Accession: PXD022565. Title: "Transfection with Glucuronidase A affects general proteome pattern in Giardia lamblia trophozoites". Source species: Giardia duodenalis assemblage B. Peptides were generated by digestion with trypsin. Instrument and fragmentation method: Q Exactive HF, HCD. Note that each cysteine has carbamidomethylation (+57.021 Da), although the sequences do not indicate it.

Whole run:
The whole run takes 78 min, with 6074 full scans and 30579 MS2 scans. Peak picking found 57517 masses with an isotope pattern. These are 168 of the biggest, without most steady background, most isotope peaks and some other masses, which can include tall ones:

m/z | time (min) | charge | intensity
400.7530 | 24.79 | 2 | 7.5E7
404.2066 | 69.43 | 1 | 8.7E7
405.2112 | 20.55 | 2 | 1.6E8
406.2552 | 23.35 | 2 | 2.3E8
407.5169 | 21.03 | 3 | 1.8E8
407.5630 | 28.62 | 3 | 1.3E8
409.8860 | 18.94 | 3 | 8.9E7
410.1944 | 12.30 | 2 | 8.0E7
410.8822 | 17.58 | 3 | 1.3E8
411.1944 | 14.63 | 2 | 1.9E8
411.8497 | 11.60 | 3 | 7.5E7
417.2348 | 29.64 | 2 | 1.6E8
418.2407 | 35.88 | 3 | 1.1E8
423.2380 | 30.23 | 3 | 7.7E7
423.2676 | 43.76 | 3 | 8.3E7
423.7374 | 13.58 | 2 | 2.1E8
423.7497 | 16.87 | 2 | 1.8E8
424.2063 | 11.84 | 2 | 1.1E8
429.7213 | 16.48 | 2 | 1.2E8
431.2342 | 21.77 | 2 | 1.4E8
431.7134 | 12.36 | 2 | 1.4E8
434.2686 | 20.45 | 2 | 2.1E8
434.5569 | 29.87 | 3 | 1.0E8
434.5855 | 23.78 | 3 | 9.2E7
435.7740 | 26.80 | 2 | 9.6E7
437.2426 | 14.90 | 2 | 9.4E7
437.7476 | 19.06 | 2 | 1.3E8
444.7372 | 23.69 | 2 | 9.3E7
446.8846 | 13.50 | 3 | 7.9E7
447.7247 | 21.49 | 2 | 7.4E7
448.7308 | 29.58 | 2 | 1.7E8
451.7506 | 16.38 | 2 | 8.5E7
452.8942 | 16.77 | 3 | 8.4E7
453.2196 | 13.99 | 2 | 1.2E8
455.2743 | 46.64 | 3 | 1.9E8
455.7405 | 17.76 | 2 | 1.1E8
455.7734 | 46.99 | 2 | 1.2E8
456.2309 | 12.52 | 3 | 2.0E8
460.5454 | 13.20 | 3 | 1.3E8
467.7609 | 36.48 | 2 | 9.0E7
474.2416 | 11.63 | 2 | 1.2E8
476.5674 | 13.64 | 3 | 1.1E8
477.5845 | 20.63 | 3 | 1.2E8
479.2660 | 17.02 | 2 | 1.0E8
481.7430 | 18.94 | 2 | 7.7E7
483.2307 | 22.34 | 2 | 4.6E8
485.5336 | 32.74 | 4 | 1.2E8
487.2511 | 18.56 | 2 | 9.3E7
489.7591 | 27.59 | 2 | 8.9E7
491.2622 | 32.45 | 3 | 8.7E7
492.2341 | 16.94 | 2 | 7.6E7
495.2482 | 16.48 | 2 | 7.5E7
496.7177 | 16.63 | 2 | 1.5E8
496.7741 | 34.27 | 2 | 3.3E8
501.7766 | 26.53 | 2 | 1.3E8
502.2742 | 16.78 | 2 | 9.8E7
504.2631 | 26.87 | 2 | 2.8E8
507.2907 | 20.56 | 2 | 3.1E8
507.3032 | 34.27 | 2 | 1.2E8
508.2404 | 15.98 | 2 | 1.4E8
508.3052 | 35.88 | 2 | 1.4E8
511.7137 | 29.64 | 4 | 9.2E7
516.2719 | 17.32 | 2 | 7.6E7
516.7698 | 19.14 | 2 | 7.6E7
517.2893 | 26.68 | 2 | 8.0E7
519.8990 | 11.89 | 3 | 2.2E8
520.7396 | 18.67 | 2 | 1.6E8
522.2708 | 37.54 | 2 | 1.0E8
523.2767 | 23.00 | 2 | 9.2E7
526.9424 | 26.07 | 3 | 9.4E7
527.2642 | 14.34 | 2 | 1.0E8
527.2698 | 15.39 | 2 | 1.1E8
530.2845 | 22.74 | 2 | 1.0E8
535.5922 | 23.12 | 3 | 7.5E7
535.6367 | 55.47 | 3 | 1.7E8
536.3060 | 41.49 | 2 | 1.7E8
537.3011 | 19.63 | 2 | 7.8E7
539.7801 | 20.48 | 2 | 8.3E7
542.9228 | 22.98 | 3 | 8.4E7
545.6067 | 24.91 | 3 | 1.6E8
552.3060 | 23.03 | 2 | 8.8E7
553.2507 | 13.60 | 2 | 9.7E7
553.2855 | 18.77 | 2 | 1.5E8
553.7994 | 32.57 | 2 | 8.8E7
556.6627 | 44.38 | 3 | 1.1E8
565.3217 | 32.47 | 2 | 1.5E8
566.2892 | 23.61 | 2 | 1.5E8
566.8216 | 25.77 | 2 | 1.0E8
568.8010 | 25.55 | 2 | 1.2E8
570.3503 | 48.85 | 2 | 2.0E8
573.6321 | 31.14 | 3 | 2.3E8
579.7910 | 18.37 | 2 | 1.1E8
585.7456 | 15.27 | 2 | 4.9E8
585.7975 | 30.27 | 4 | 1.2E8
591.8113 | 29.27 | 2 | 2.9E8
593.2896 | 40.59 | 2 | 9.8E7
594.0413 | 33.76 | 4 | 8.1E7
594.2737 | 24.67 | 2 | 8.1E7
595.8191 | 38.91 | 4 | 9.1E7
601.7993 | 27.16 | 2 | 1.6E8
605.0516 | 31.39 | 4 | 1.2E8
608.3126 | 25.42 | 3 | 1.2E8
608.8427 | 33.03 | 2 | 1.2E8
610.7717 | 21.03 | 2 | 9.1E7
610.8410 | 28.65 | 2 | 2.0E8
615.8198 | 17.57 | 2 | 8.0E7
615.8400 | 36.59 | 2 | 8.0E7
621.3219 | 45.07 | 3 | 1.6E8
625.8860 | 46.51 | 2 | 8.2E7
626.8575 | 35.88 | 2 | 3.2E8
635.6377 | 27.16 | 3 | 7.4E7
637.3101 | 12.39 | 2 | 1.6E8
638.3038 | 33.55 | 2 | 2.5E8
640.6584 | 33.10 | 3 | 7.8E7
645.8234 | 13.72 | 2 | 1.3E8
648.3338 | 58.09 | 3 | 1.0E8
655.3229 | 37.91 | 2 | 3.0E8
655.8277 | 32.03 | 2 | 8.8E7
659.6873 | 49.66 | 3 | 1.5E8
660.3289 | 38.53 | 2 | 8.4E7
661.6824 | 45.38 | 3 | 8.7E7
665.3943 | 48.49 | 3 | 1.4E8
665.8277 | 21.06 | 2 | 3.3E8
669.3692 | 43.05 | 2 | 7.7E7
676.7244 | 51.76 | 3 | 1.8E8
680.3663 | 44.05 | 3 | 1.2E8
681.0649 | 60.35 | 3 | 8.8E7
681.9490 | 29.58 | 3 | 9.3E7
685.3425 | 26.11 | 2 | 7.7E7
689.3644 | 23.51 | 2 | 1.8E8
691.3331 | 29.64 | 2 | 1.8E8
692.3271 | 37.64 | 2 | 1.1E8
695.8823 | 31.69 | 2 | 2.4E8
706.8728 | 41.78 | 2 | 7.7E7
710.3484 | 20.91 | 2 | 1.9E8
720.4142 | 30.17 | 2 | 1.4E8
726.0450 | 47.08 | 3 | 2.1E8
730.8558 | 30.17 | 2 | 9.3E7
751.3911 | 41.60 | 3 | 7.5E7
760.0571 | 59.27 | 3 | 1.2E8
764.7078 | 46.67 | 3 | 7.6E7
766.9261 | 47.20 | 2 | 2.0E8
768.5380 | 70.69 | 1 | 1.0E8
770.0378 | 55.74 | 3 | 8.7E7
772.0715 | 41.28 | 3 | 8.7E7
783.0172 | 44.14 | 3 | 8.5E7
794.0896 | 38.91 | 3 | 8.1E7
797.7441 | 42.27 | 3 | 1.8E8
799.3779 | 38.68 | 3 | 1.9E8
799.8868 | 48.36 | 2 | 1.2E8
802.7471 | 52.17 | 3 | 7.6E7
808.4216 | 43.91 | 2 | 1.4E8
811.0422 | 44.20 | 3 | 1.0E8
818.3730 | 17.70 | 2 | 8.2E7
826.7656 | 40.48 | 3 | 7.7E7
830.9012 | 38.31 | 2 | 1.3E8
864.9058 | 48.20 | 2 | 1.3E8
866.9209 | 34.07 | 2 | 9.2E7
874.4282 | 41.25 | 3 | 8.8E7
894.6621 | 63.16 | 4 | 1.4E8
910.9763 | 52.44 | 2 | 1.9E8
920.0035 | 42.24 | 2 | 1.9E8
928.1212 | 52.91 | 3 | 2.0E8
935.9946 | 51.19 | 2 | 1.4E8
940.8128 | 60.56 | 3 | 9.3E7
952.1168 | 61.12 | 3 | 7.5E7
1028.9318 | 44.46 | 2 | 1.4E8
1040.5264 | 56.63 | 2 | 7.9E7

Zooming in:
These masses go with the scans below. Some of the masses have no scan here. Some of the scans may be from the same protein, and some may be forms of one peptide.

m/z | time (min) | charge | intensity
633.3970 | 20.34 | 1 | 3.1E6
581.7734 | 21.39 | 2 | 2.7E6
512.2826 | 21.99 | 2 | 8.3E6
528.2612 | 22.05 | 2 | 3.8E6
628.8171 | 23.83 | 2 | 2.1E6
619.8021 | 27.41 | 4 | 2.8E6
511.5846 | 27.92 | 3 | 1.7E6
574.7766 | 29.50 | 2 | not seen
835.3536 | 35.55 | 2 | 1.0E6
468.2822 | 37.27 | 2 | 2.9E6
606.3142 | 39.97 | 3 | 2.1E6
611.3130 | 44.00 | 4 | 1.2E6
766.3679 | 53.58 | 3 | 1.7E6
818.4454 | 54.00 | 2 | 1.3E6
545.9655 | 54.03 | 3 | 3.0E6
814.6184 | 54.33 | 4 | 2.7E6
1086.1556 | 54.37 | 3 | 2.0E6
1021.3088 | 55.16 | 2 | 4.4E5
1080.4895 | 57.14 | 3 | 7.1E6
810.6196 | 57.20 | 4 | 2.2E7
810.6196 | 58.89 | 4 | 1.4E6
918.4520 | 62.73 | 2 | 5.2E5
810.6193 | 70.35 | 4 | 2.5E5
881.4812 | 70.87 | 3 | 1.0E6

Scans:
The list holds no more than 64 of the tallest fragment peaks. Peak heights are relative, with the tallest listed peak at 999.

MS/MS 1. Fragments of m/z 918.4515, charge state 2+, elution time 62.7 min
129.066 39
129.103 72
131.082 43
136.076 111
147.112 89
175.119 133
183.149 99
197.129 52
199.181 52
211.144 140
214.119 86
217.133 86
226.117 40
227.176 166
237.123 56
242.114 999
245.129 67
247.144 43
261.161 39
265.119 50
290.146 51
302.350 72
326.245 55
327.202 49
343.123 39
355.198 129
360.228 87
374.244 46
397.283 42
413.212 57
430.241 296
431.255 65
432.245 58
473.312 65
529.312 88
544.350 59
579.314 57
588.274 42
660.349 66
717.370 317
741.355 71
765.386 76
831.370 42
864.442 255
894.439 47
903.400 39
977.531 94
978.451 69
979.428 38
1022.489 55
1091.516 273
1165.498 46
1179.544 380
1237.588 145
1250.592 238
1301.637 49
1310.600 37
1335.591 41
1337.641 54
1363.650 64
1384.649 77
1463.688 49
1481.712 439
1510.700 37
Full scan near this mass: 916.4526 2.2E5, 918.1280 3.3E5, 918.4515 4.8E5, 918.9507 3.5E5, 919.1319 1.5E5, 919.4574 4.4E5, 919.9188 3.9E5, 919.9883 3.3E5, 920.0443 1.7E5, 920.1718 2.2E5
Suggested sequence: [Acetyl]-AQLPFGSAQEWFDAVK, 99%
Ions assigned: 129.10 = y1-H2O+; 147.11 = y1+; 214.12 = a2+; 242.11 = b2+; 327.20 = a3+; 355.20 = b3+; 432.25 = y4+; 579.31 = y5+; 588.27 = internal PFGSAQ; 741.36 = y13++; 765.39 = y6+; 894.44 = y7+; 1022.49 = y8+; 1237.59 = y11+; 1384.65 = y12+; 1463.69 = y13-H2O+; 1481.71 = y13+

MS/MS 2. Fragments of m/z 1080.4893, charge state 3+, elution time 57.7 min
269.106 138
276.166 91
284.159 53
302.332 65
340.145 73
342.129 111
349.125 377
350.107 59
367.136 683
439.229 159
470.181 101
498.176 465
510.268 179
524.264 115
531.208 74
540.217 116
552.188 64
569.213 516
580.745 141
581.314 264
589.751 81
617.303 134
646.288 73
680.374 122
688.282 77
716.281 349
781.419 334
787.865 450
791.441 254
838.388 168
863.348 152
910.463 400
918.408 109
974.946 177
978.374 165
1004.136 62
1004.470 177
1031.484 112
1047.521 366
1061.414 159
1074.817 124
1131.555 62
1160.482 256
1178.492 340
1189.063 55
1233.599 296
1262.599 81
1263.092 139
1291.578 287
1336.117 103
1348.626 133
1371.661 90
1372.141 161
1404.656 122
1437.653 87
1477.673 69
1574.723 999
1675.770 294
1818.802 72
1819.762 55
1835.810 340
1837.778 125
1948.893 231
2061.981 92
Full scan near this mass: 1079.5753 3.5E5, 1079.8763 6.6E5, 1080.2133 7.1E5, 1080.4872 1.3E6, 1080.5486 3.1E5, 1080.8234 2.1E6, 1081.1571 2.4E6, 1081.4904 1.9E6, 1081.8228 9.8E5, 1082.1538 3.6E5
Suggested sequence: NDHMAFFDTVILCTPEDWHETVAAYTR, 99%
Ions assigned: 269.11 = internal HM; 276.17 = y2+; 340.15 = internal HMA; 342.13 = internal PED; 349.13 = b3-H2O+; 350.11 = b3-NH3+; 367.14 = b3+; 439.23 = y3+; 470.18 = a4+; 498.18 = b4+; 510.27 = y4+; 524.26 = y9++; 531.21 = b9-H2O++; 540.22 = b9++; 552.19 = b5-NH3+; 569.21 = b5+; 580.75 = b10-H2O++; 589.75 = b10++; 617.30 = y10++; 646.29 = b11++; 680.37 = y6+; 688.28 = a6+; 716.28 = b6+; 781.42 = y7+; 787.87 = y13++; 838.39 = y14++; 863.35 = b7+; 910.46 = y8+; 918.41 = y15++; 974.95 = y16++; 978.37 = b8+; 1004.14 = y25+++; 1004.47 = y25+++ 13C; 1031.48 = y17++; 1047.52 = y9+; 1061.41 = b9-H2O+; 1074.82 = precursor-NH3+++; 1131.56 = y19++; 1160.48 = b10-H2O+; 1178.49 = b10+; 1189.06 = y20++; 1233.60 = y10+; 1262.60 = y21++; 1263.09 = y21++ 13C; 1291.58 = b11+; 1336.12 = y22++; 1348.63 = y11+; 1404.66 = b12+; 1477.67 = y12+; 1574.72 = y13+; 1675.77 = y14+; 1835.81 = y15+; 1948.89 = y16+; 2061.98 = y17+

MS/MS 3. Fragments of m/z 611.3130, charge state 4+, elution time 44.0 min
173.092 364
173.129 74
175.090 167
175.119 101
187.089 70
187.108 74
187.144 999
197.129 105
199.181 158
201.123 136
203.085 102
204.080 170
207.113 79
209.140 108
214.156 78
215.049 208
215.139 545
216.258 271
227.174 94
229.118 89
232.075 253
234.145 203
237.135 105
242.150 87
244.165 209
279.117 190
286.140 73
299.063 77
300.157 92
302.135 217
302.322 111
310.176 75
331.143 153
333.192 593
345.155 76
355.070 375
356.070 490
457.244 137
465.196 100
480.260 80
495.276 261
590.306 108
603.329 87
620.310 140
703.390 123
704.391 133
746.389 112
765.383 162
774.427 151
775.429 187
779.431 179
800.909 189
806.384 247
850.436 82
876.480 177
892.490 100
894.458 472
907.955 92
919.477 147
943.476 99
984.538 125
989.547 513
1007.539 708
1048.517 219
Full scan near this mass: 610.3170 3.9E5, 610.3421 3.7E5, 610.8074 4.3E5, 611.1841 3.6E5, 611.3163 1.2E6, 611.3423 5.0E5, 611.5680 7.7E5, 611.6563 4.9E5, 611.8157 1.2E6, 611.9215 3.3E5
Suggested sequence: AMQLLADVAYQVRPHSLAEDSK, 90%
Ions assigned: 175.09 = y3++; 203.09 = b2+; 234.15 = y2+; 331.14 = b3+; 765.38 = y13++; 800.91 = y14++; 850.44 = y15++; 907.96 = y16++; 943.48 = y17++

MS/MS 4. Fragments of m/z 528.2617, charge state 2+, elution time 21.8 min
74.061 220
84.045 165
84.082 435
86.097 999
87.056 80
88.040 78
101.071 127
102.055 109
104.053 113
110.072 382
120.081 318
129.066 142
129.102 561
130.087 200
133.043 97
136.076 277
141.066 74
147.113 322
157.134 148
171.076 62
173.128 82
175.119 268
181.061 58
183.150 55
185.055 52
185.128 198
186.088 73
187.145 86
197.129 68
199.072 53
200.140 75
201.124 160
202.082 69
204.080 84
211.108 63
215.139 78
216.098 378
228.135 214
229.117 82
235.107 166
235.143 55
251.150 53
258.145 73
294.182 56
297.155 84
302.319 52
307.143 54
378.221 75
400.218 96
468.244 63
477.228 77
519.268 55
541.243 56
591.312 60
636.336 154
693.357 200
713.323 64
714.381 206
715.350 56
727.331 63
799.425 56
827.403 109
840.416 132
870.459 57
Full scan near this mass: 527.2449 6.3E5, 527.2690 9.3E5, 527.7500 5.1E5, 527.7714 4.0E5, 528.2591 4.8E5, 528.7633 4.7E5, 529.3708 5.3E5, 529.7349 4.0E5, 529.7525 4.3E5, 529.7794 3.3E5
Suggested sequence: TNFGPAGTYK, 99%
From: TCP-1 chaperonin subunit zeta cpn60 chaperonin family protein (QR46_1966, A0A132NWI3)
Ions assigned: 74.06 = a1+; 84.08 = imm K-NH3; 87.06 = imm N; 120.08 = imm F; 129.10 = y1-H2O+; 130.09 = y1-NH3+; 136.08 = imm Y; 147.11 = y1+; 199.07 = b2-NH3+; 216.10 = b2+; 468.24 = y4+; 636.34 = y6+; 693.36 = y7+

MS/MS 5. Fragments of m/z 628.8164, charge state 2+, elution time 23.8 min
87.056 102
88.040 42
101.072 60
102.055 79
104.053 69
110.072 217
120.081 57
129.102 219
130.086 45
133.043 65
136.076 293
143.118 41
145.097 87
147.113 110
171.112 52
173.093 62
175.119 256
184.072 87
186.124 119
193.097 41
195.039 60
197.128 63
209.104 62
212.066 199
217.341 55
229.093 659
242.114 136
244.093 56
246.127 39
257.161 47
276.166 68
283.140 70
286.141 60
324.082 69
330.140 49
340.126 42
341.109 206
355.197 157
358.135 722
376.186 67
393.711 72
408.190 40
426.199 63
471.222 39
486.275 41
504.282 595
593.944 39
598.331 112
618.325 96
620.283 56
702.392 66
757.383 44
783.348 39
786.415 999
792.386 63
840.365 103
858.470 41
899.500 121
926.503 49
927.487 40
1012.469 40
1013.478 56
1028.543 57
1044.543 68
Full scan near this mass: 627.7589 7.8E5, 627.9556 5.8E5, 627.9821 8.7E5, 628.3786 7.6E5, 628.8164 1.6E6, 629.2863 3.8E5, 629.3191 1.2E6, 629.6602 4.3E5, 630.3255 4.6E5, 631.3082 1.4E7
Suggested sequence: NNEIPANPPYK, 99%
From: Uncharacterized protein (QR46_1766, A0A132NVV4)
Ions assigned: 87.06 = a1+; 102.06 = imm E; 129.10 = y1-H2O+; 130.09 = y1-NH3+; 136.08 = imm Y; 147.11 = y1+; 212.07 = b2-NH3+; 229.09 = b2+; 244.09 = internal NE; 283.14 = internal PAN; 330.14 = a3+; 340.13 = b3-H2O+; 341.11 = b3-NH3+; 358.14 = b3+; 393.71 = y7++; 471.22 = b4+; 486.28 = y4-H2O+; 504.28 = y4+; 618.33 = y5+; 786.42 = y7+; 899.50 = y8+; 1028.54 = y9+

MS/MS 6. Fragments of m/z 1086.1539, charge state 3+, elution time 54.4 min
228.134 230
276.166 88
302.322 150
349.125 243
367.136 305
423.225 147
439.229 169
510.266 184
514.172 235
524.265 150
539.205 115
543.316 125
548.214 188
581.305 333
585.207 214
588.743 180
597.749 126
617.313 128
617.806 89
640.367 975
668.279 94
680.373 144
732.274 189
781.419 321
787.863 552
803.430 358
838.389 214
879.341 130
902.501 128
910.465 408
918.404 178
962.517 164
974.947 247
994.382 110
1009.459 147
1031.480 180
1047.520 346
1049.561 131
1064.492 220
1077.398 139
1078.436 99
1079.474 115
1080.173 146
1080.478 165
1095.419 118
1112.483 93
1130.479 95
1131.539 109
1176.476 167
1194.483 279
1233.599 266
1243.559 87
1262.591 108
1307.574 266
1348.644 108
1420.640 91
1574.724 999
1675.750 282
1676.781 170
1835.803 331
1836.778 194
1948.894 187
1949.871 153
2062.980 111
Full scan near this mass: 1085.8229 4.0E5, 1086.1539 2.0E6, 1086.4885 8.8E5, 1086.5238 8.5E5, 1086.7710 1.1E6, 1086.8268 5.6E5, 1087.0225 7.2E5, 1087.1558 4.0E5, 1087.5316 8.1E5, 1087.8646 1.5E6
Suggested sequence: NDHM[Oxidation]AFFDTVILCTPEDWHETVAAYTR with an M+1 precursor, 99%
Ions assigned: 276.17 = y2+; 349.13 = b3-H2O+; 367.14 = b3+; 439.23 = y3+; 510.27 = y4+; 514.17 = b4+; 524.27 = y9++; 539.21 = b9-H2O++; 548.21 = b9++; 581.31 = y5+; 585.21 = b5+; 588.74 = b10-H2O++; 597.75 = b10++; 668.28 = b6-CH4SO+; 680.37 = y6+; 732.27 = b6+; 781.42 = y7+; 787.86 = y13++; 838.39 = y14++; 879.34 = b7+; 910.47 = y8+; 918.40 = y15++; 974.95 = y16++; 994.38 = b8+; 1009.46 = y25+++; 1031.48 = y17++; 1047.52 = y9+; 1064.49 = precursor-CH4SO+++; 1077.40 = b9-H2O+; 1095.42 = b9+; 1131.54 = y19++; 1176.48 = b10-H2O+; 1194.48 = b10+; 1233.60 = y10+; 1262.59 = y21++; 1307.57 = b11+; 1348.64 = y11+; 1420.64 = b12+; 1574.72 = y13+; 1675.75 = y14+; 1835.80 = y15+; 1948.89 = y16+

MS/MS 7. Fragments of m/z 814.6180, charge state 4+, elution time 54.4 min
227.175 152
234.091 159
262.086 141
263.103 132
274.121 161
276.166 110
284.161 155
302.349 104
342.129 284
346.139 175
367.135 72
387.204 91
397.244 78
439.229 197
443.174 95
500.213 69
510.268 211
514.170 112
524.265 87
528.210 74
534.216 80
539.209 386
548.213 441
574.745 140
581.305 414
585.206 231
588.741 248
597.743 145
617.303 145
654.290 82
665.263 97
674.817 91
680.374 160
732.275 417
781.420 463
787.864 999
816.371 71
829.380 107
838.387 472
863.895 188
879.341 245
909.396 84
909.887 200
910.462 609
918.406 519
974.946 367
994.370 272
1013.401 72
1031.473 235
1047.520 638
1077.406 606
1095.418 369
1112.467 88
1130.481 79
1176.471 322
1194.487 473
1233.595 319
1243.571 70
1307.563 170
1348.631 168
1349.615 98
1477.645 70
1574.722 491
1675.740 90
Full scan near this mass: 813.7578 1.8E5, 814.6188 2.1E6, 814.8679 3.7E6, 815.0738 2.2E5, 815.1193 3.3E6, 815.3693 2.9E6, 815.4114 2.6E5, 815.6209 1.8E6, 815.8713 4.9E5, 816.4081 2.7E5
Compared with scan 2, this peptide measures about 16.00 Da heavier. Shared peaks include that scan's y10+, y10++, y11+, y13+, y13++, y14++, y15++ and y16++. Shifted by that mass: that scan's b4+ to 514.17, b5+ to 585.21, b6+ to 732.28, b7+ to 879.34, b8+ to 994.37.
Suggested sequence: NDHM[Oxidation]AFFDTVILCTPEDWHETVAAYTR, 99%
Ions assigned: 227.18 = internal IL; 234.09 = internal CT-CO; 262.09 = internal CT; 263.10 = internal FD; 274.12 = internal LC; 276.17 = y2+; 342.13 = internal PED; 367.14 = b3+; 387.20 = internal ILC; 439.23 = y3+; 443.17 = internal TPED; 510.27 = y4+; 514.17 = b4+; 524.27 = y9++; 528.21 = internal PEDW; 539.21 = b9-H2O++; 548.21 = b9++; 581.31 = y5+; 585.21 = b5+; 588.74 = b10-H2O++; 597.74 = b10++; 617.30 = y10++; 654.29 = b11++; 665.26 = internal PEDWH; 674.82 = y11++; 680.37 = y6+; 732.28 = b6+; 781.42 = y7+; 787.86 = y13++; 829.38 = y14-H2O++; 838.39 = y14++; 879.34 = b7+; 909.40 = y15-H2O++; 909.89 = y15-NH3++; 910.46 = y8+; 918.41 = y15++; 974.95 = y16++; 994.37 = b8+; 1047.52 = y9+; 1077.41 = b9-H2O+; 1095.42 = b9+; 1130.48 = b10-CH4SO+; 1176.47 = b10-H2O+; 1194.49 = b10+; 1233.60 = y10+; 1243.57 = b11-CH4SO+; 1307.56 = b11+; 1348.63 = y11+; 1574.72 = y13+

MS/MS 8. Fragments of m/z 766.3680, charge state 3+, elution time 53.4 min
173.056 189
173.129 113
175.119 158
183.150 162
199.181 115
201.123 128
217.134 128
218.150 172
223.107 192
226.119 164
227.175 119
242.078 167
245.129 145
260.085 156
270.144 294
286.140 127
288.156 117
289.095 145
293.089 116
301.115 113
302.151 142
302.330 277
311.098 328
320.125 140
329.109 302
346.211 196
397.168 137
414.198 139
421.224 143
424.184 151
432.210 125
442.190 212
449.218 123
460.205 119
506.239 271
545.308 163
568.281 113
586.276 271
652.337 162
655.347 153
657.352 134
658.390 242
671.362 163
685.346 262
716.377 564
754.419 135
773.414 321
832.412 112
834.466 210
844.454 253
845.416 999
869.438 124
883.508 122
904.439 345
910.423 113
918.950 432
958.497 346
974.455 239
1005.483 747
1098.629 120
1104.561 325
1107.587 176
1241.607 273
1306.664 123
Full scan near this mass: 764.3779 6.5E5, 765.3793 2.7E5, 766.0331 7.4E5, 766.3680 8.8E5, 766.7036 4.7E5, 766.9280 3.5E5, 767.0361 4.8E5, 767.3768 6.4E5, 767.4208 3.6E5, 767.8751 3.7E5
Suggested sequence: GDSSLFPFGFHVTGMPICGAAK with an M+1 precursor, 99%
Ions assigned: 173.06 = b2+; 201.12 = y2-NH3+; 217.13 = internal FP-CO; 218.15 = y2+; 242.08 = b3-H2O+; 245.13 = internal FP; 260.09 = b3+; 270.14 = internal SSL-H2O; 288.16 = internal SSL; 289.10 = internal CGA; 302.15 = internal PFG; 329.11 = b4-H2O+; 346.21 = y4+; 432.21 = a5+; 442.19 = b5-H2O+; 449.22 = internal FPFG; 460.21 = b5+; 506.24 = y5+; 586.28 = internal PFGFH; 685.35 = internal PFGFHV; 716.38 = y7+; 845.42 = y16++; 904.44 = y9+; 918.95 = y17++; 1005.48 = y10+; 1104.56 = y11+; 1241.61 = y12+

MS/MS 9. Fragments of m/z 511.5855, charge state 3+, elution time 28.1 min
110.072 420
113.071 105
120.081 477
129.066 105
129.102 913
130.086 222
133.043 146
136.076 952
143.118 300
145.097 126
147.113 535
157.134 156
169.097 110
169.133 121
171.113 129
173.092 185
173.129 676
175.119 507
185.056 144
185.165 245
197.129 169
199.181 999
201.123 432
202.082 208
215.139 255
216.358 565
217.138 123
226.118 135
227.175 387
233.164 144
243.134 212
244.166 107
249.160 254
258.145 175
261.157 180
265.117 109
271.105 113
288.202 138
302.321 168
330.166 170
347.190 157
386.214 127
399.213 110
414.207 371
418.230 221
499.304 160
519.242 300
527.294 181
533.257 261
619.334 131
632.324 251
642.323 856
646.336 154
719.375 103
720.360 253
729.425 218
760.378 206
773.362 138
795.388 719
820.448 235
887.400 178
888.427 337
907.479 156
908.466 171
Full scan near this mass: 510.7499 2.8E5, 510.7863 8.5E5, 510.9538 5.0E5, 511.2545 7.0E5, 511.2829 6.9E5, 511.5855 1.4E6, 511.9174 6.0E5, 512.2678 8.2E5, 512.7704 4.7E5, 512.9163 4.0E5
Suggested sequence: RGEALDMNIDAAEK, 99%
From: TCP-1 chaperonin subunit zeta cpn60 chaperonin family protein (QR46_1966, A0A132NWI3)
Ions assigned: 129.10 = y1-H2O+; 130.09 = y1-NH3+; 147.11 = y1+; 258.15 = y2-H2O+; 330.17 = y3-NH3+; 347.19 = y3+; 386.21 = a4+; 414.21 = b4+; 418.23 = y4+; 527.29 = b5+; 533.26 = y5+; 642.32 = b6+; 646.34 = y6+; 760.38 = y7+; 773.36 = b7+; 887.40 = b8+

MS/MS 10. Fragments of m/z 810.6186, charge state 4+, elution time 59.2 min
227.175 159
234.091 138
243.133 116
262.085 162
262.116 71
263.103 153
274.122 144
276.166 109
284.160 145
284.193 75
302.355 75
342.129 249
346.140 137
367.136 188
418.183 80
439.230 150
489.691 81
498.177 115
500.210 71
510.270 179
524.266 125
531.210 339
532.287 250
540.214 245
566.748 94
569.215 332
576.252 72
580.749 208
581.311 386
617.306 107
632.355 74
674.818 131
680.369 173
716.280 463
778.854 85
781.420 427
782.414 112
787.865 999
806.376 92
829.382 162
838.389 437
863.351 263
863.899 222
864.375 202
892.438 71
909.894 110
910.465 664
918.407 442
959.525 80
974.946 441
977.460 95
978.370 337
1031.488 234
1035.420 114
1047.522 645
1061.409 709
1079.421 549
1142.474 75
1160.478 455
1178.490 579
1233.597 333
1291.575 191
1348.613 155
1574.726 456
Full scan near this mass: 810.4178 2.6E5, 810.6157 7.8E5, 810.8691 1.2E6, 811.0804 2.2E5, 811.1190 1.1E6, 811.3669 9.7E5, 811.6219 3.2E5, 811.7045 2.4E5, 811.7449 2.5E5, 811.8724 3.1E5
The same neutral mass as scan 2, at another charge, but 2 min later. Recurring here: that scan's y10++, y11+, y13+, y13++, y14++, y15++, y16++ and y17++.
Suggested sequence: NDHMAFFDTVILCTPEDWHETVAAYTR, 99%
Ions assigned: 227.18 = internal IL; 234.09 = internal CT-CO; 262.09 = internal CT; 263.10 = internal FD; 274.12 = internal LC; 276.17 = y2+; 342.13 = internal PED; 367.14 = b3+; 439.23 = y3+; 489.69 = b8++; 498.18 = b4+; 510.27 = y4+; 524.27 = y9++; 531.21 = b9-H2O++; 540.21 = b9++; 569.22 = b5+; 580.75 = b10-H2O++; 581.31 = y5+; 617.31 = y10++; 674.82 = y11++; 680.37 = y6+; 716.28 = b6+; 778.85 = y13-H2O++; 781.42 = y7+; 787.87 = y13++; 829.38 = y14-H2O++; 838.39 = y14++; 863.35 = b7+; 909.89 = y15-NH3++; 910.47 = y8+; 918.41 = y15++; 974.95 = y16++; 978.37 = b8+; 1031.49 = y17++; 1047.52 = y9+; 1061.41 = b9-H2O+; 1079.42 = b9+; 1160.48 = b10-H2O+; 1178.49 = b10+; 1233.60 = y10+; 1291.58 = b11+; 1348.61 = y11+; 1574.73 = y13+

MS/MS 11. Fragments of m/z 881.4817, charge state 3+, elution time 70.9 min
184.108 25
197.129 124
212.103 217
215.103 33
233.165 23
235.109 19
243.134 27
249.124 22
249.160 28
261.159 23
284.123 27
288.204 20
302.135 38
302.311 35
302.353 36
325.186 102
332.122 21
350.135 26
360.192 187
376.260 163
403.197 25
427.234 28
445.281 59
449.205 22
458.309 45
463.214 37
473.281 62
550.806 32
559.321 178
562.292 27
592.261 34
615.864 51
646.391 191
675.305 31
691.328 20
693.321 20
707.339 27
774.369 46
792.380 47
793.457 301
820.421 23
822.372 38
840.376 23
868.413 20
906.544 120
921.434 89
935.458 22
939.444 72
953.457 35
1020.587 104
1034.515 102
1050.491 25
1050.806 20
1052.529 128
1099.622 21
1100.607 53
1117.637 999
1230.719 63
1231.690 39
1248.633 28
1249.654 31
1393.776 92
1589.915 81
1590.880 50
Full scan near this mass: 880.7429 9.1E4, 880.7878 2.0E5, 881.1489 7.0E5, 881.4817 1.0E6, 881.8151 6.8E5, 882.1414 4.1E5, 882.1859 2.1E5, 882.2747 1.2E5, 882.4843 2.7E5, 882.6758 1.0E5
Suggested sequence: VDSFLETFIPVYLPNLFSTGLLR with an M+1 precursor, 99%
Ions assigned: 184.11 = internal PN-CO; 197.13 = internal PV; 212.10 = internal PN; 215.10 = b2+; 233.17 = internal FL-CO; 235.11 = internal SF; 243.13 = internal LE; 249.12 = internal TF; 261.16 = internal FL; 284.12 = b3-H2O+; 288.20 = y2+; 302.14 = b3+; 325.19 = internal LPN; 332.12 = internal DSF-H2O; 350.14 = internal DSF; 360.19 = internal PVY; 449.21 = b4+; 458.31 = y4+; 550.81 = y10-NH3++; 559.32 = y10++; 562.29 = b5+; 615.86 = y11++; 646.39 = y6+; 691.33 = b6+; 774.37 = b7-H2O+; 792.38 = b7+; 793.46 = y7+; 906.54 = y8+; 921.43 = b8-H2O+; 939.44 = b8+; 1020.59 = y9+; 1034.52 = b9-H2O+; 1052.53 = b9+; 1099.62 = y10-H2O+; 1100.61 = y10-NH3+; 1117.64 = y10+; 1230.72 = y11+; 1248.63 = b11+; 1393.78 = y12+; 1589.92 = y14+

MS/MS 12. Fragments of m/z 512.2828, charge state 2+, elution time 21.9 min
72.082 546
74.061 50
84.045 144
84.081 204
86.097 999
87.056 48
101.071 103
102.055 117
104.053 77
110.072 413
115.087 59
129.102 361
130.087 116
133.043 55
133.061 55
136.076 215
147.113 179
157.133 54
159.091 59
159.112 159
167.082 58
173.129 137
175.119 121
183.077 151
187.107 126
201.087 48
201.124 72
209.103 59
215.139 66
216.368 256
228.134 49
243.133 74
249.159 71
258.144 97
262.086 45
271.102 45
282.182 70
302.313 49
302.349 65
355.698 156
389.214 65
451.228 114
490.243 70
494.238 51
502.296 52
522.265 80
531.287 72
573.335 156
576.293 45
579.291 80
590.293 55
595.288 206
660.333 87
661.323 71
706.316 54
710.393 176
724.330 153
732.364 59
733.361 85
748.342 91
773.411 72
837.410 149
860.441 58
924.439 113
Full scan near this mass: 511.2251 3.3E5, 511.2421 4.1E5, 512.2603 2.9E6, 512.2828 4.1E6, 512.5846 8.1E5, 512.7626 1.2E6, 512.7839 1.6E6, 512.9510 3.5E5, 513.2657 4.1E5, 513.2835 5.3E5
Suggested sequence: [Acetyl]-SAIHALNQK, 99%
From: TCP-1 chaperonin subunit zeta cpn60 chaperonin family protein (QR46_1966, A0A132NWI3)
Ions assigned: 84.05 = imm Q-NH3; 84.08 = imm K-NH3; 86.10 = imm L/I; 87.06 = imm N; 101.07 = imm Q; 102.06 = a1+; 110.07 = imm H; 129.10 = y1-H2O+; 130.09 = y1-NH3+; 147.11 = y1+; 183.08 = b2-H2O+; 201.09 = b2+; 258.14 = y2-NH3+; 355.70 = y6++; 389.21 = y3+; 451.23 = b4+; 502.30 = y4+; 522.27 = b5+; 573.34 = y5+; 710.39 = y6+; 732.36 = b7-NH3+
Looks chimeric with: VSLETAM[Oxidation]TR/2 at m/z 512.26, with 175.12 = y1+; 187.11 = b2+; 494.24 = y4+; 595.29 = y5+; 724.33 = y6+; 837.41 = y7+; 924.44 = y8+

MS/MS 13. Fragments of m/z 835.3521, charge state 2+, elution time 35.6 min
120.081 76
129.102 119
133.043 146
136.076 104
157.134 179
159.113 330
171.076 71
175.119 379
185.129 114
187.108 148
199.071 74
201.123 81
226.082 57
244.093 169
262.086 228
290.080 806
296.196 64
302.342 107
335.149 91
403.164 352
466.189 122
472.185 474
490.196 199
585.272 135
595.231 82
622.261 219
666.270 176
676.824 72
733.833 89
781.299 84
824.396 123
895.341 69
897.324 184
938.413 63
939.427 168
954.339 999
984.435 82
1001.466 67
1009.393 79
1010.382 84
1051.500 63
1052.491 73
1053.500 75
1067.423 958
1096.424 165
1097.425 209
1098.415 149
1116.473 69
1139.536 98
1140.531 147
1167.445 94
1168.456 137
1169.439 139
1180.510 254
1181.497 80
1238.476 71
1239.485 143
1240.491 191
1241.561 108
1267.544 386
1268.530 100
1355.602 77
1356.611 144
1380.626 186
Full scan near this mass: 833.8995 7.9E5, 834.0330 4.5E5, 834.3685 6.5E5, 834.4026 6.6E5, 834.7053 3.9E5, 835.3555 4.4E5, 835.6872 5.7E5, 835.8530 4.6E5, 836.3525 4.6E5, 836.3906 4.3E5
Suggested sequence: CELSILGCDACSER, 99%
Ions assigned: 133.04 = a1+; 175.12 = y1+; 201.12 = internal LS; 262.09 = a2+; 290.08 = b2+; 403.16 = b3+; 472.19 = b4-H2O+; 490.20 = b4+; 585.27 = b5-H2O+; 622.26 = y5+; 897.32 = y7+; 954.34 = y8+; 1067.42 = y9+; 1180.51 = y10+; 1267.54 = y11+; 1380.63 = y12+

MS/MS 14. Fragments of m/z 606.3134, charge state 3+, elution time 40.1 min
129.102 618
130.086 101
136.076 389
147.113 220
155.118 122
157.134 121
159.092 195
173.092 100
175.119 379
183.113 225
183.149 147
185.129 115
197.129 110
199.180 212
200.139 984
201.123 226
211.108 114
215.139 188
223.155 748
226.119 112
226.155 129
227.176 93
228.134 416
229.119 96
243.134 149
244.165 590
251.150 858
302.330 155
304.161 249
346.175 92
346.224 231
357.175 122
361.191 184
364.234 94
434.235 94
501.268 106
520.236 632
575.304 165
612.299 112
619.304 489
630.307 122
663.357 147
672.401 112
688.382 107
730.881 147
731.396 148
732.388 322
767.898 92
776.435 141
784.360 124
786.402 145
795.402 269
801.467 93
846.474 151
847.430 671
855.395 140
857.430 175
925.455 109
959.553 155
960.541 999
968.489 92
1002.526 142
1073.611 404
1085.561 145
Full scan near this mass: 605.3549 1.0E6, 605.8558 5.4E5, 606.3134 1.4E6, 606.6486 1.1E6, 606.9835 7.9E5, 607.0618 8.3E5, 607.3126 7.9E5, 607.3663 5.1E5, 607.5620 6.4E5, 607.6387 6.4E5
Suggested sequence: NLESGDKIIDIVSEER, 99%
From: Uncharacterized protein (QR46_1766, A0A132NVV4)
Ions assigned: 175.12 = y1+; 200.14 = a2+; 211.11 = b2-NH3+; 228.13 = b2+; 304.16 = y2+; 357.18 = b3+; 520.24 = y4+; 619.30 = y5+; 730.88 = y13++; 732.39 = y6+; 786.40 = y14-H2O++; 795.40 = y14++; 857.43 = b8+

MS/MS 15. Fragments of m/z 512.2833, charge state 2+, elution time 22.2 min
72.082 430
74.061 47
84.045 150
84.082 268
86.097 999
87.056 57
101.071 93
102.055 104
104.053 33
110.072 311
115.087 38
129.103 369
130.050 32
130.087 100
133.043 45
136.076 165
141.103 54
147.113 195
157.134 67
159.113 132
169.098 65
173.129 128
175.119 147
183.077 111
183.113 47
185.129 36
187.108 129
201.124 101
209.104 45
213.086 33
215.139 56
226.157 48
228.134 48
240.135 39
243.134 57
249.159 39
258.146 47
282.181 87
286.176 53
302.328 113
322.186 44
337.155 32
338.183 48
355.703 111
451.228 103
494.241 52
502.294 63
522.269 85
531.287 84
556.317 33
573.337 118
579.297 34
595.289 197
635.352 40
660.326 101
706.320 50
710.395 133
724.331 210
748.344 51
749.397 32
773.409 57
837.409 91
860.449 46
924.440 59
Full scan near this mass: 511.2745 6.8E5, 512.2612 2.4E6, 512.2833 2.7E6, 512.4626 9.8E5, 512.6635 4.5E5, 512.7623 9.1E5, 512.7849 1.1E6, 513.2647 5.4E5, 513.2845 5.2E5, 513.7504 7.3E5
Same precursor as scan 12 and at about the same time. Recurring here: scan 12's b4+, b5+, y1+, y4+, y5+, y6+ and y6++.
Suggested sequence: [Acetyl]-SAIHALNQK, 99%
From: TCP-1 chaperonin subunit zeta cpn60 chaperonin family protein (QR46_1966, A0A132NWI3)
Ions assigned: 84.05 = imm Q-NH3; 84.08 = imm K-NH3; 86.10 = imm L/I; 87.06 = imm N; 101.07 = imm Q; 102.06 = a1+; 110.07 = imm H; 129.10 = y1-H2O+; 130.05 = b1+; 130.09 = y1-NH3+; 147.11 = y1+; 183.08 = b2-H2O+; 258.15 = y2-NH3+; 286.18 = a3+; 322.19 = internal AIH; 355.70 = y6++; 451.23 = b4+; 502.29 = y4+; 522.27 = b5+; 556.32 = y5-NH3+; 573.34 = y5+; 635.35 = b6+; 710.40 = y6+; 749.40 = b7+
Looks chimeric with: VSLETAM[Oxidation]TR/2 at m/z 512.26, with 175.12 = y1+; 187.11 = b2+; 494.24 = y4+; 595.29 = y5+; 724.33 = y6+; 837.41 = y7+

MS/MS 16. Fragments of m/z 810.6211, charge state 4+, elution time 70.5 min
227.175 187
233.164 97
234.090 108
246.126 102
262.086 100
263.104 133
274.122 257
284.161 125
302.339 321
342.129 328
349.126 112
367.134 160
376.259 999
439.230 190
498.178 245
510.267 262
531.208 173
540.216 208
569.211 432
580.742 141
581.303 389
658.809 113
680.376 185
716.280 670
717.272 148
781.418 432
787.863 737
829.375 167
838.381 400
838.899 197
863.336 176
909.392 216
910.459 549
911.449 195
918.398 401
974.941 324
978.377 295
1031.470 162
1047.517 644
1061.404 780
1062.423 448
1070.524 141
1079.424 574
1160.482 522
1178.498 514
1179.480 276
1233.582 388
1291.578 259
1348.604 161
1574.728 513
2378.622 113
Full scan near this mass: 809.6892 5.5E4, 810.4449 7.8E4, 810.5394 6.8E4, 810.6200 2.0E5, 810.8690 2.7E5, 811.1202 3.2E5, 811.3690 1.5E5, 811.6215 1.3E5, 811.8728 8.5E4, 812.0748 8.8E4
The same neutral mass as scan 2, at another charge, but 13 min later. Recurring here: that scan's y10+, y11+, y13+, y13++, y14++, y15++, y16++ and y17++.
Suggested sequence: NDHMAFFDTVILCTPEDWHETVAAYTR, 99%
Ions assigned: 227.18 = internal IL; 234.09 = internal CT-CO; 246.13 = internal LC-CO; 262.09 = internal CT; 263.10 = internal FD; 274.12 = internal LC; 342.13 = internal PED; 349.13 = b3-H2O+; 367.13 = b3+; 439.23 = y3+; 498.18 = b4+; 510.27 = y4+; 531.21 = b9-H2O++; 540.22 = b9++; 569.21 = b5+; 580.74 = b10-H2O++; 581.30 = y5+; 680.38 = y6+; 716.28 = b6+; 781.42 = y7+; 787.86 = y13++; 829.38 = y14-H2O++; 838.38 = y14++; 863.34 = b7+; 909.39 = y15-H2O++; 910.46 = y8+; 918.40 = y15++; 974.94 = y16++; 978.38 = b8+; 1031.47 = y17++; 1047.52 = y9+; 1061.40 = b9-H2O+; 1079.42 = b9+; 1160.48 = b10-H2O+; 1178.50 = b10+; 1233.58 = y10+; 1291.58 = b11+; 1348.60 = y11+; 1574.73 = y13+

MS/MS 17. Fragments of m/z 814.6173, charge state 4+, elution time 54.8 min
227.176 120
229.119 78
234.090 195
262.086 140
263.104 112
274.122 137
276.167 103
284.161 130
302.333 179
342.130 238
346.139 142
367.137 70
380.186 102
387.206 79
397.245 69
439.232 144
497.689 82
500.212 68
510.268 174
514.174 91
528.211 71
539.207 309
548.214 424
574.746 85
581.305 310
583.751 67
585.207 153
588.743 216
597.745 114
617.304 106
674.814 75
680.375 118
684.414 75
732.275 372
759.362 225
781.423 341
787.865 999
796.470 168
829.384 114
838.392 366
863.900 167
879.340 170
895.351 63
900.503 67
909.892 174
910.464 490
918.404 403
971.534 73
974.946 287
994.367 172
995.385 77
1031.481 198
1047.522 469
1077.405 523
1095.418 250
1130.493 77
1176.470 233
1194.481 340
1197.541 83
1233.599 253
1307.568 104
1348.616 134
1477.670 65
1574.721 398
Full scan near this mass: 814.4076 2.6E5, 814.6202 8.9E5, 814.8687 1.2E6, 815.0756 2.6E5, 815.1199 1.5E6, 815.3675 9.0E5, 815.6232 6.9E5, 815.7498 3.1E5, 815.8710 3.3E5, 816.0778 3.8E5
The same precursor as scan 7 and at about the same time. The peaks in common include that scan's y10++, y11+, y11++, y13+, y13++, y14++, y15++ and y16++.
Suggested sequence: NDHM[Oxidation]AFFDTVILCTPEDWHETVAAYTR, 99%
Ions assigned: 227.18 = internal IL; 234.09 = internal CT-CO; 262.09 = internal CT; 263.10 = internal FD; 274.12 = internal LC; 276.17 = y2+; 342.13 = internal PED; 367.14 = b3+; 387.21 = internal ILC; 439.23 = y3+; 497.69 = b8++; 510.27 = y4+; 514.17 = b4+; 528.21 = internal PEDW; 539.21 = b9-H2O++; 548.21 = b9++; 581.31 = y5+; 585.21 = b5+; 588.74 = b10-H2O++; 597.75 = b10++; 617.30 = y10++; 674.81 = y11++; 680.38 = y6+; 732.28 = b6+; 781.42 = y7+; 787.87 = y13++; 829.38 = y14-H2O++; 838.39 = y14++; 879.34 = b7+; 909.89 = y15-NH3++; 910.46 = y8+; 918.40 = y15++; 974.95 = y16++; 994.37 = b8+; 1031.48 = y17++; 1047.52 = y9+; 1077.41 = b9-H2O+; 1095.42 = b9+; 1130.49 = b10-CH4SO+; 1176.47 = b10-H2O+; 1194.48 = b10+; 1233.60 = y10+; 1307.57 = b11+; 1348.62 = y11+; 1477.67 = y12+; 1574.72 = y13+

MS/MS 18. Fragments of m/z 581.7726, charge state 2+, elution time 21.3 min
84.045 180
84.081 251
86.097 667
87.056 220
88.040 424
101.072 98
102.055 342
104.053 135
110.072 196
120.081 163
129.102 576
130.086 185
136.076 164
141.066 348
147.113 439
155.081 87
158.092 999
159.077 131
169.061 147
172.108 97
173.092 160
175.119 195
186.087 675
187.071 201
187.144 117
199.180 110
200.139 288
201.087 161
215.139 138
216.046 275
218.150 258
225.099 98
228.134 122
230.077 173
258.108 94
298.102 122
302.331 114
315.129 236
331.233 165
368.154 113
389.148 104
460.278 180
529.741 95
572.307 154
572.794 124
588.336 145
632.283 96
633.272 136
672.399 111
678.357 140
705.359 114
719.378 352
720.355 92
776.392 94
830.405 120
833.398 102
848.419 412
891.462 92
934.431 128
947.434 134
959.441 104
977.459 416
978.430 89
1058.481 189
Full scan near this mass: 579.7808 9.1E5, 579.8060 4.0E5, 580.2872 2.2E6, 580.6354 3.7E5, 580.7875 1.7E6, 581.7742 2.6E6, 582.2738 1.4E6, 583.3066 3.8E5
Suggested sequence: NAEEMQELAK, 99%
From: TCP-1 chaperonin subunit zeta cpn60 chaperonin family protein (QR46_1966, A0A132NWI3)
Ions assigned: 84.05 = imm E-H2O; 84.08 = imm K-NH3; 86.10 = imm L/I; 87.06 = a1+; 101.07 = imm Q; 102.06 = imm E; 104.05 = imm M; 129.10 = y1-H2O+; 130.09 = y1-NH3+; 147.11 = y1+; 158.09 = a2+; 169.06 = b2-NH3+; 173.09 = internal AE-CO; 186.09 = b2+; 200.14 = y2-H2O+; 201.09 = internal AE; 218.15 = y2+; 258.11 = internal QE; 298.10 = b3-NH3+; 315.13 = b3+; 331.23 = y3+; 389.15 = internal EMQ; 460.28 = y4+; 588.34 = y5+; 719.38 = y6+; 830.41 = y7-H2O+; 848.42 = y7+; 959.44 = y8-H2O+; 977.46 = y8+

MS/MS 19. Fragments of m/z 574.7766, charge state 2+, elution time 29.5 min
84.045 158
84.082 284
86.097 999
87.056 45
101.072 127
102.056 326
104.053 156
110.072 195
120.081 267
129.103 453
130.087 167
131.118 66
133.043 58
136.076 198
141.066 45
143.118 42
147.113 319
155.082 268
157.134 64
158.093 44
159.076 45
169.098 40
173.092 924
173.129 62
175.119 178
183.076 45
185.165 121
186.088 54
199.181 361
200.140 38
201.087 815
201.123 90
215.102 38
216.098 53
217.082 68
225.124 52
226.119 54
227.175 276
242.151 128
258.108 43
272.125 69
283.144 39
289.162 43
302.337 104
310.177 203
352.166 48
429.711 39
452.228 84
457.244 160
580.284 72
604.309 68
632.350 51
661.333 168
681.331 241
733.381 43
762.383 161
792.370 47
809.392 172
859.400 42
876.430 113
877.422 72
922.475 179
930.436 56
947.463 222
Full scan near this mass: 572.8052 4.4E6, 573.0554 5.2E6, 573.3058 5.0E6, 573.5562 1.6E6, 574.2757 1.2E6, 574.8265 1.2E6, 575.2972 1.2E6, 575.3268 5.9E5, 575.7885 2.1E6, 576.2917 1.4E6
Suggested sequence: AEANTGFFYK with an M+1 precursor, 99%
From: TCP-1 chaperonin subunit zeta cpn60 chaperonin family protein (QR46_1966, A0A132NWI3)
Ions assigned: 84.05 = imm E-H2O; 84.08 = imm K-NH3; 87.06 = imm N; 102.06 = imm E; 120.08 = imm F; 129.10 = y1-H2O+; 130.09 = y1-NH3+; 136.08 = imm Y; 147.11 = y1+; 173.09 = a2+; 183.08 = b2-H2O+; 201.09 = b2+; 272.13 = b3+; 310.18 = y2+; 352.17 = internal GFF; 429.71 = y7-H2O++; 457.24 = y3+; 604.31 = y4+; 661.33 = y5+; 762.38 = y6+; 859.40 = y7-NH3+; 876.43 = y7+; 930.44 = y8-NH3+; 947.46 = y8+

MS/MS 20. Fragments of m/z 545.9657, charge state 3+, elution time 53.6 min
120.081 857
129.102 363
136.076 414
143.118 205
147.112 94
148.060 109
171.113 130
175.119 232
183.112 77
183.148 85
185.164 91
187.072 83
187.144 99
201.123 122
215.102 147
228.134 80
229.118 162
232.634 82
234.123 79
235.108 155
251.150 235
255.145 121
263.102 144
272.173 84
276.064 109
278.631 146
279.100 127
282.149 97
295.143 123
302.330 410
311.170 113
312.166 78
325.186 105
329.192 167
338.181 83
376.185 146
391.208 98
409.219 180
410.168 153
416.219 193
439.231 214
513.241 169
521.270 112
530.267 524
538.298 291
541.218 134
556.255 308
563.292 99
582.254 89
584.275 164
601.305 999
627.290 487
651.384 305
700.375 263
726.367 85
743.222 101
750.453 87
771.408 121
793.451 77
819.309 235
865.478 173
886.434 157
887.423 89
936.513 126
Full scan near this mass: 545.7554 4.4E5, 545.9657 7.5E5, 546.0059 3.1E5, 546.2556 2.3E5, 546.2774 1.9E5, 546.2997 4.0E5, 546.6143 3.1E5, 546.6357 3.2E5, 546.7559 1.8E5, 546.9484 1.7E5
Suggested sequence: NPVQVLVDAVANSGPR, 99%
Ions assigned: 175.12 = y1+; 255.15 = y2-NH3+; 272.17 = y2+; 311.17 = b3+; 312.17 = y3-NH3+; 325.19 = internal PVQ; 329.19 = y3+; 416.22 = y4+; 439.23 = b4+; 513.24 = y5-NH3+; 521.27 = b5-NH3+; 530.27 = y5+; 538.30 = b5+; 584.28 = y6-NH3+; 601.31 = y6+; 651.38 = b6+; 700.38 = y7+; 750.45 = b7+; 771.41 = y8+; 865.48 = b8+; 886.43 = y9+; 936.51 = b9+
Looks chimeric with: LHSAM[Oxidation]AVLDFFLHDCKME/4 at m/z 545.75, with 148.06 = y1+; 251.15 = b2+; 279.10 = y2+; 338.18 = b3+; 409.22 = b4+; 556.26 = b5+; 627.29 = b6+; 819.31 = y6+

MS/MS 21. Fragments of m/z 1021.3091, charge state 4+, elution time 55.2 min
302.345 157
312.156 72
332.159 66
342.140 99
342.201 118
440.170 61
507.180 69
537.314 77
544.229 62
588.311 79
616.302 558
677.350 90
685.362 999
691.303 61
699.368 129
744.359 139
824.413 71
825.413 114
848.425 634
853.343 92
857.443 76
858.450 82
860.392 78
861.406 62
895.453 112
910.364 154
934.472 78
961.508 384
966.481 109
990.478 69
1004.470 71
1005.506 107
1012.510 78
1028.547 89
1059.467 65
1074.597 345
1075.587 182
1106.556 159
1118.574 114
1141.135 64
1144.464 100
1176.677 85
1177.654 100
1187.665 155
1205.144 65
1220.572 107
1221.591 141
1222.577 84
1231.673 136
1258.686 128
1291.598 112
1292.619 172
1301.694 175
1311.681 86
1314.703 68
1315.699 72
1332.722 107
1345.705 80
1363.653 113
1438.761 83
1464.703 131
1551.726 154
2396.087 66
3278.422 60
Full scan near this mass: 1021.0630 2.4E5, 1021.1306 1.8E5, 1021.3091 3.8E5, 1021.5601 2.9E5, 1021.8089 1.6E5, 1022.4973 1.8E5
Suggested sequence: NSSALPQHVALLTKPVPDVSLLAGPDNGTILLYPGQEVR with an M+2 precursor, 60%; else NSSALPQHVALLTKPVPDVSLLAGPDN[Deamidated]GTILLYPGQEVR with an M+1 precursor, 30%
Ions assigned under the best match: 312.16 = internal VPD; 342.14 = b4-H2O+; 588.31 = y5+; 685.36 = y6+; 848.43 = y7+; 934.47 = b9+; 961.51 = y8+; 1005.51 = b10+; 1074.60 = y9+; 1075.59 = b21-H2O++; 1118.57 = b11+; 1141.14 = b22++; 1176.68 = b23++; 1187.67 = y10+; 1231.67 = b12+; 1301.69 = y25-H2O++; 1314.70 = b13-H2O+; 1315.70 = b13-NH3+; 1332.72 = b13+; 1438.76 = b29-NH3++

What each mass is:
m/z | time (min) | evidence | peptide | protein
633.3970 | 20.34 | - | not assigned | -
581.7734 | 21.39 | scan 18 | NAEEMQELAK | TCP-1 chaperonin subunit zeta cpn60 chaperonin family protein (A0A132NWI3)
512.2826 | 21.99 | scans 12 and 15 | [Acetyl]-SAIHALNQK | TCP-1 chaperonin subunit zeta cpn60 chaperonin family protein (A0A132NWI3)
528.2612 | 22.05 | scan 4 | TNFGPAGTYK | TCP-1 chaperonin subunit zeta cpn60 chaperonin family protein (A0A132NWI3)
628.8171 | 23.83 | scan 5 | NNEIPANPPYK | Uncharacterized protein (A0A132NVV4)
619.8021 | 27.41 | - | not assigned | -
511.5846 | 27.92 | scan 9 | RGEALDMNIDAAEK | TCP-1 chaperonin subunit zeta cpn60 chaperonin family protein (A0A132NWI3)
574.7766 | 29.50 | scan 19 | AEANTGFFYK with an M+1 precursor | TCP-1 chaperonin subunit zeta cpn60 chaperonin family protein (A0A132NWI3)
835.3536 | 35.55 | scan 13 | CELSILGCDACSER | -
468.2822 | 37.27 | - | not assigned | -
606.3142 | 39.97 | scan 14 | NLESGDKIIDIVSEER | Uncharacterized protein (A0A132NVV4)
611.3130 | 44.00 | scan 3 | AMQLLADVAYQVRPHSLAEDSK | -
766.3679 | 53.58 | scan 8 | GDSSLFPFGFHVTGMPICGAAK with an M+1 precursor | -
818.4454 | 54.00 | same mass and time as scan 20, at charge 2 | NPVQVLVDAVANSGPR | -
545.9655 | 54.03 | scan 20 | NPVQVLVDAVANSGPR | -
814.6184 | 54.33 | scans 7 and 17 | NDHM[Oxidation]AFFDTVILCTPEDWHETVAAYTR | -
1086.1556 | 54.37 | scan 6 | NDHM[Oxidation]AFFDTVILCTPEDWHETVAAYTR with an M+1 precursor | -
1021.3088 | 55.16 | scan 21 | NSSALPQHVALLTKPVPDVSLLAGPDNGTILLYPGQEVR with an M+2 precursor (uncertain) | -
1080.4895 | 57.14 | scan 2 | NDHMAFFDTVILCTPEDWHETVAAYTR | -
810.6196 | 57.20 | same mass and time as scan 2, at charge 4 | NDHMAFFDTVILCTPEDWHETVAAYTR | -
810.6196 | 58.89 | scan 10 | NDHMAFFDTVILCTPEDWHETVAAYTR | -
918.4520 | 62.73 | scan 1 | [Acetyl]-AQLPFGSAQEWFDAVK | -
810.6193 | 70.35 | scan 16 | NDHMAFFDTVILCTPEDWHETVAAYTR | -
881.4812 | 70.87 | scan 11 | VDSFLETFIPVYLPNLFSTGLLR with an M+1 precursor | -

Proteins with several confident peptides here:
- Scans 4, 9, 12, 15, 18 and 19: 5 peptides of TCP-1 chaperonin subunit zeta cpn60 chaperonin family protein (QR46_1966, A0A132NWI3). These scans cover residues 2-10, 16-29, 36-45 and 252-271 of its 559 residues.
- Scans 5 and 14: 2 peptides of Uncharacterized protein (QR46_1766, A0A132NVV4). These scans cover residues 7-22 and 41-51 of its 302 residues.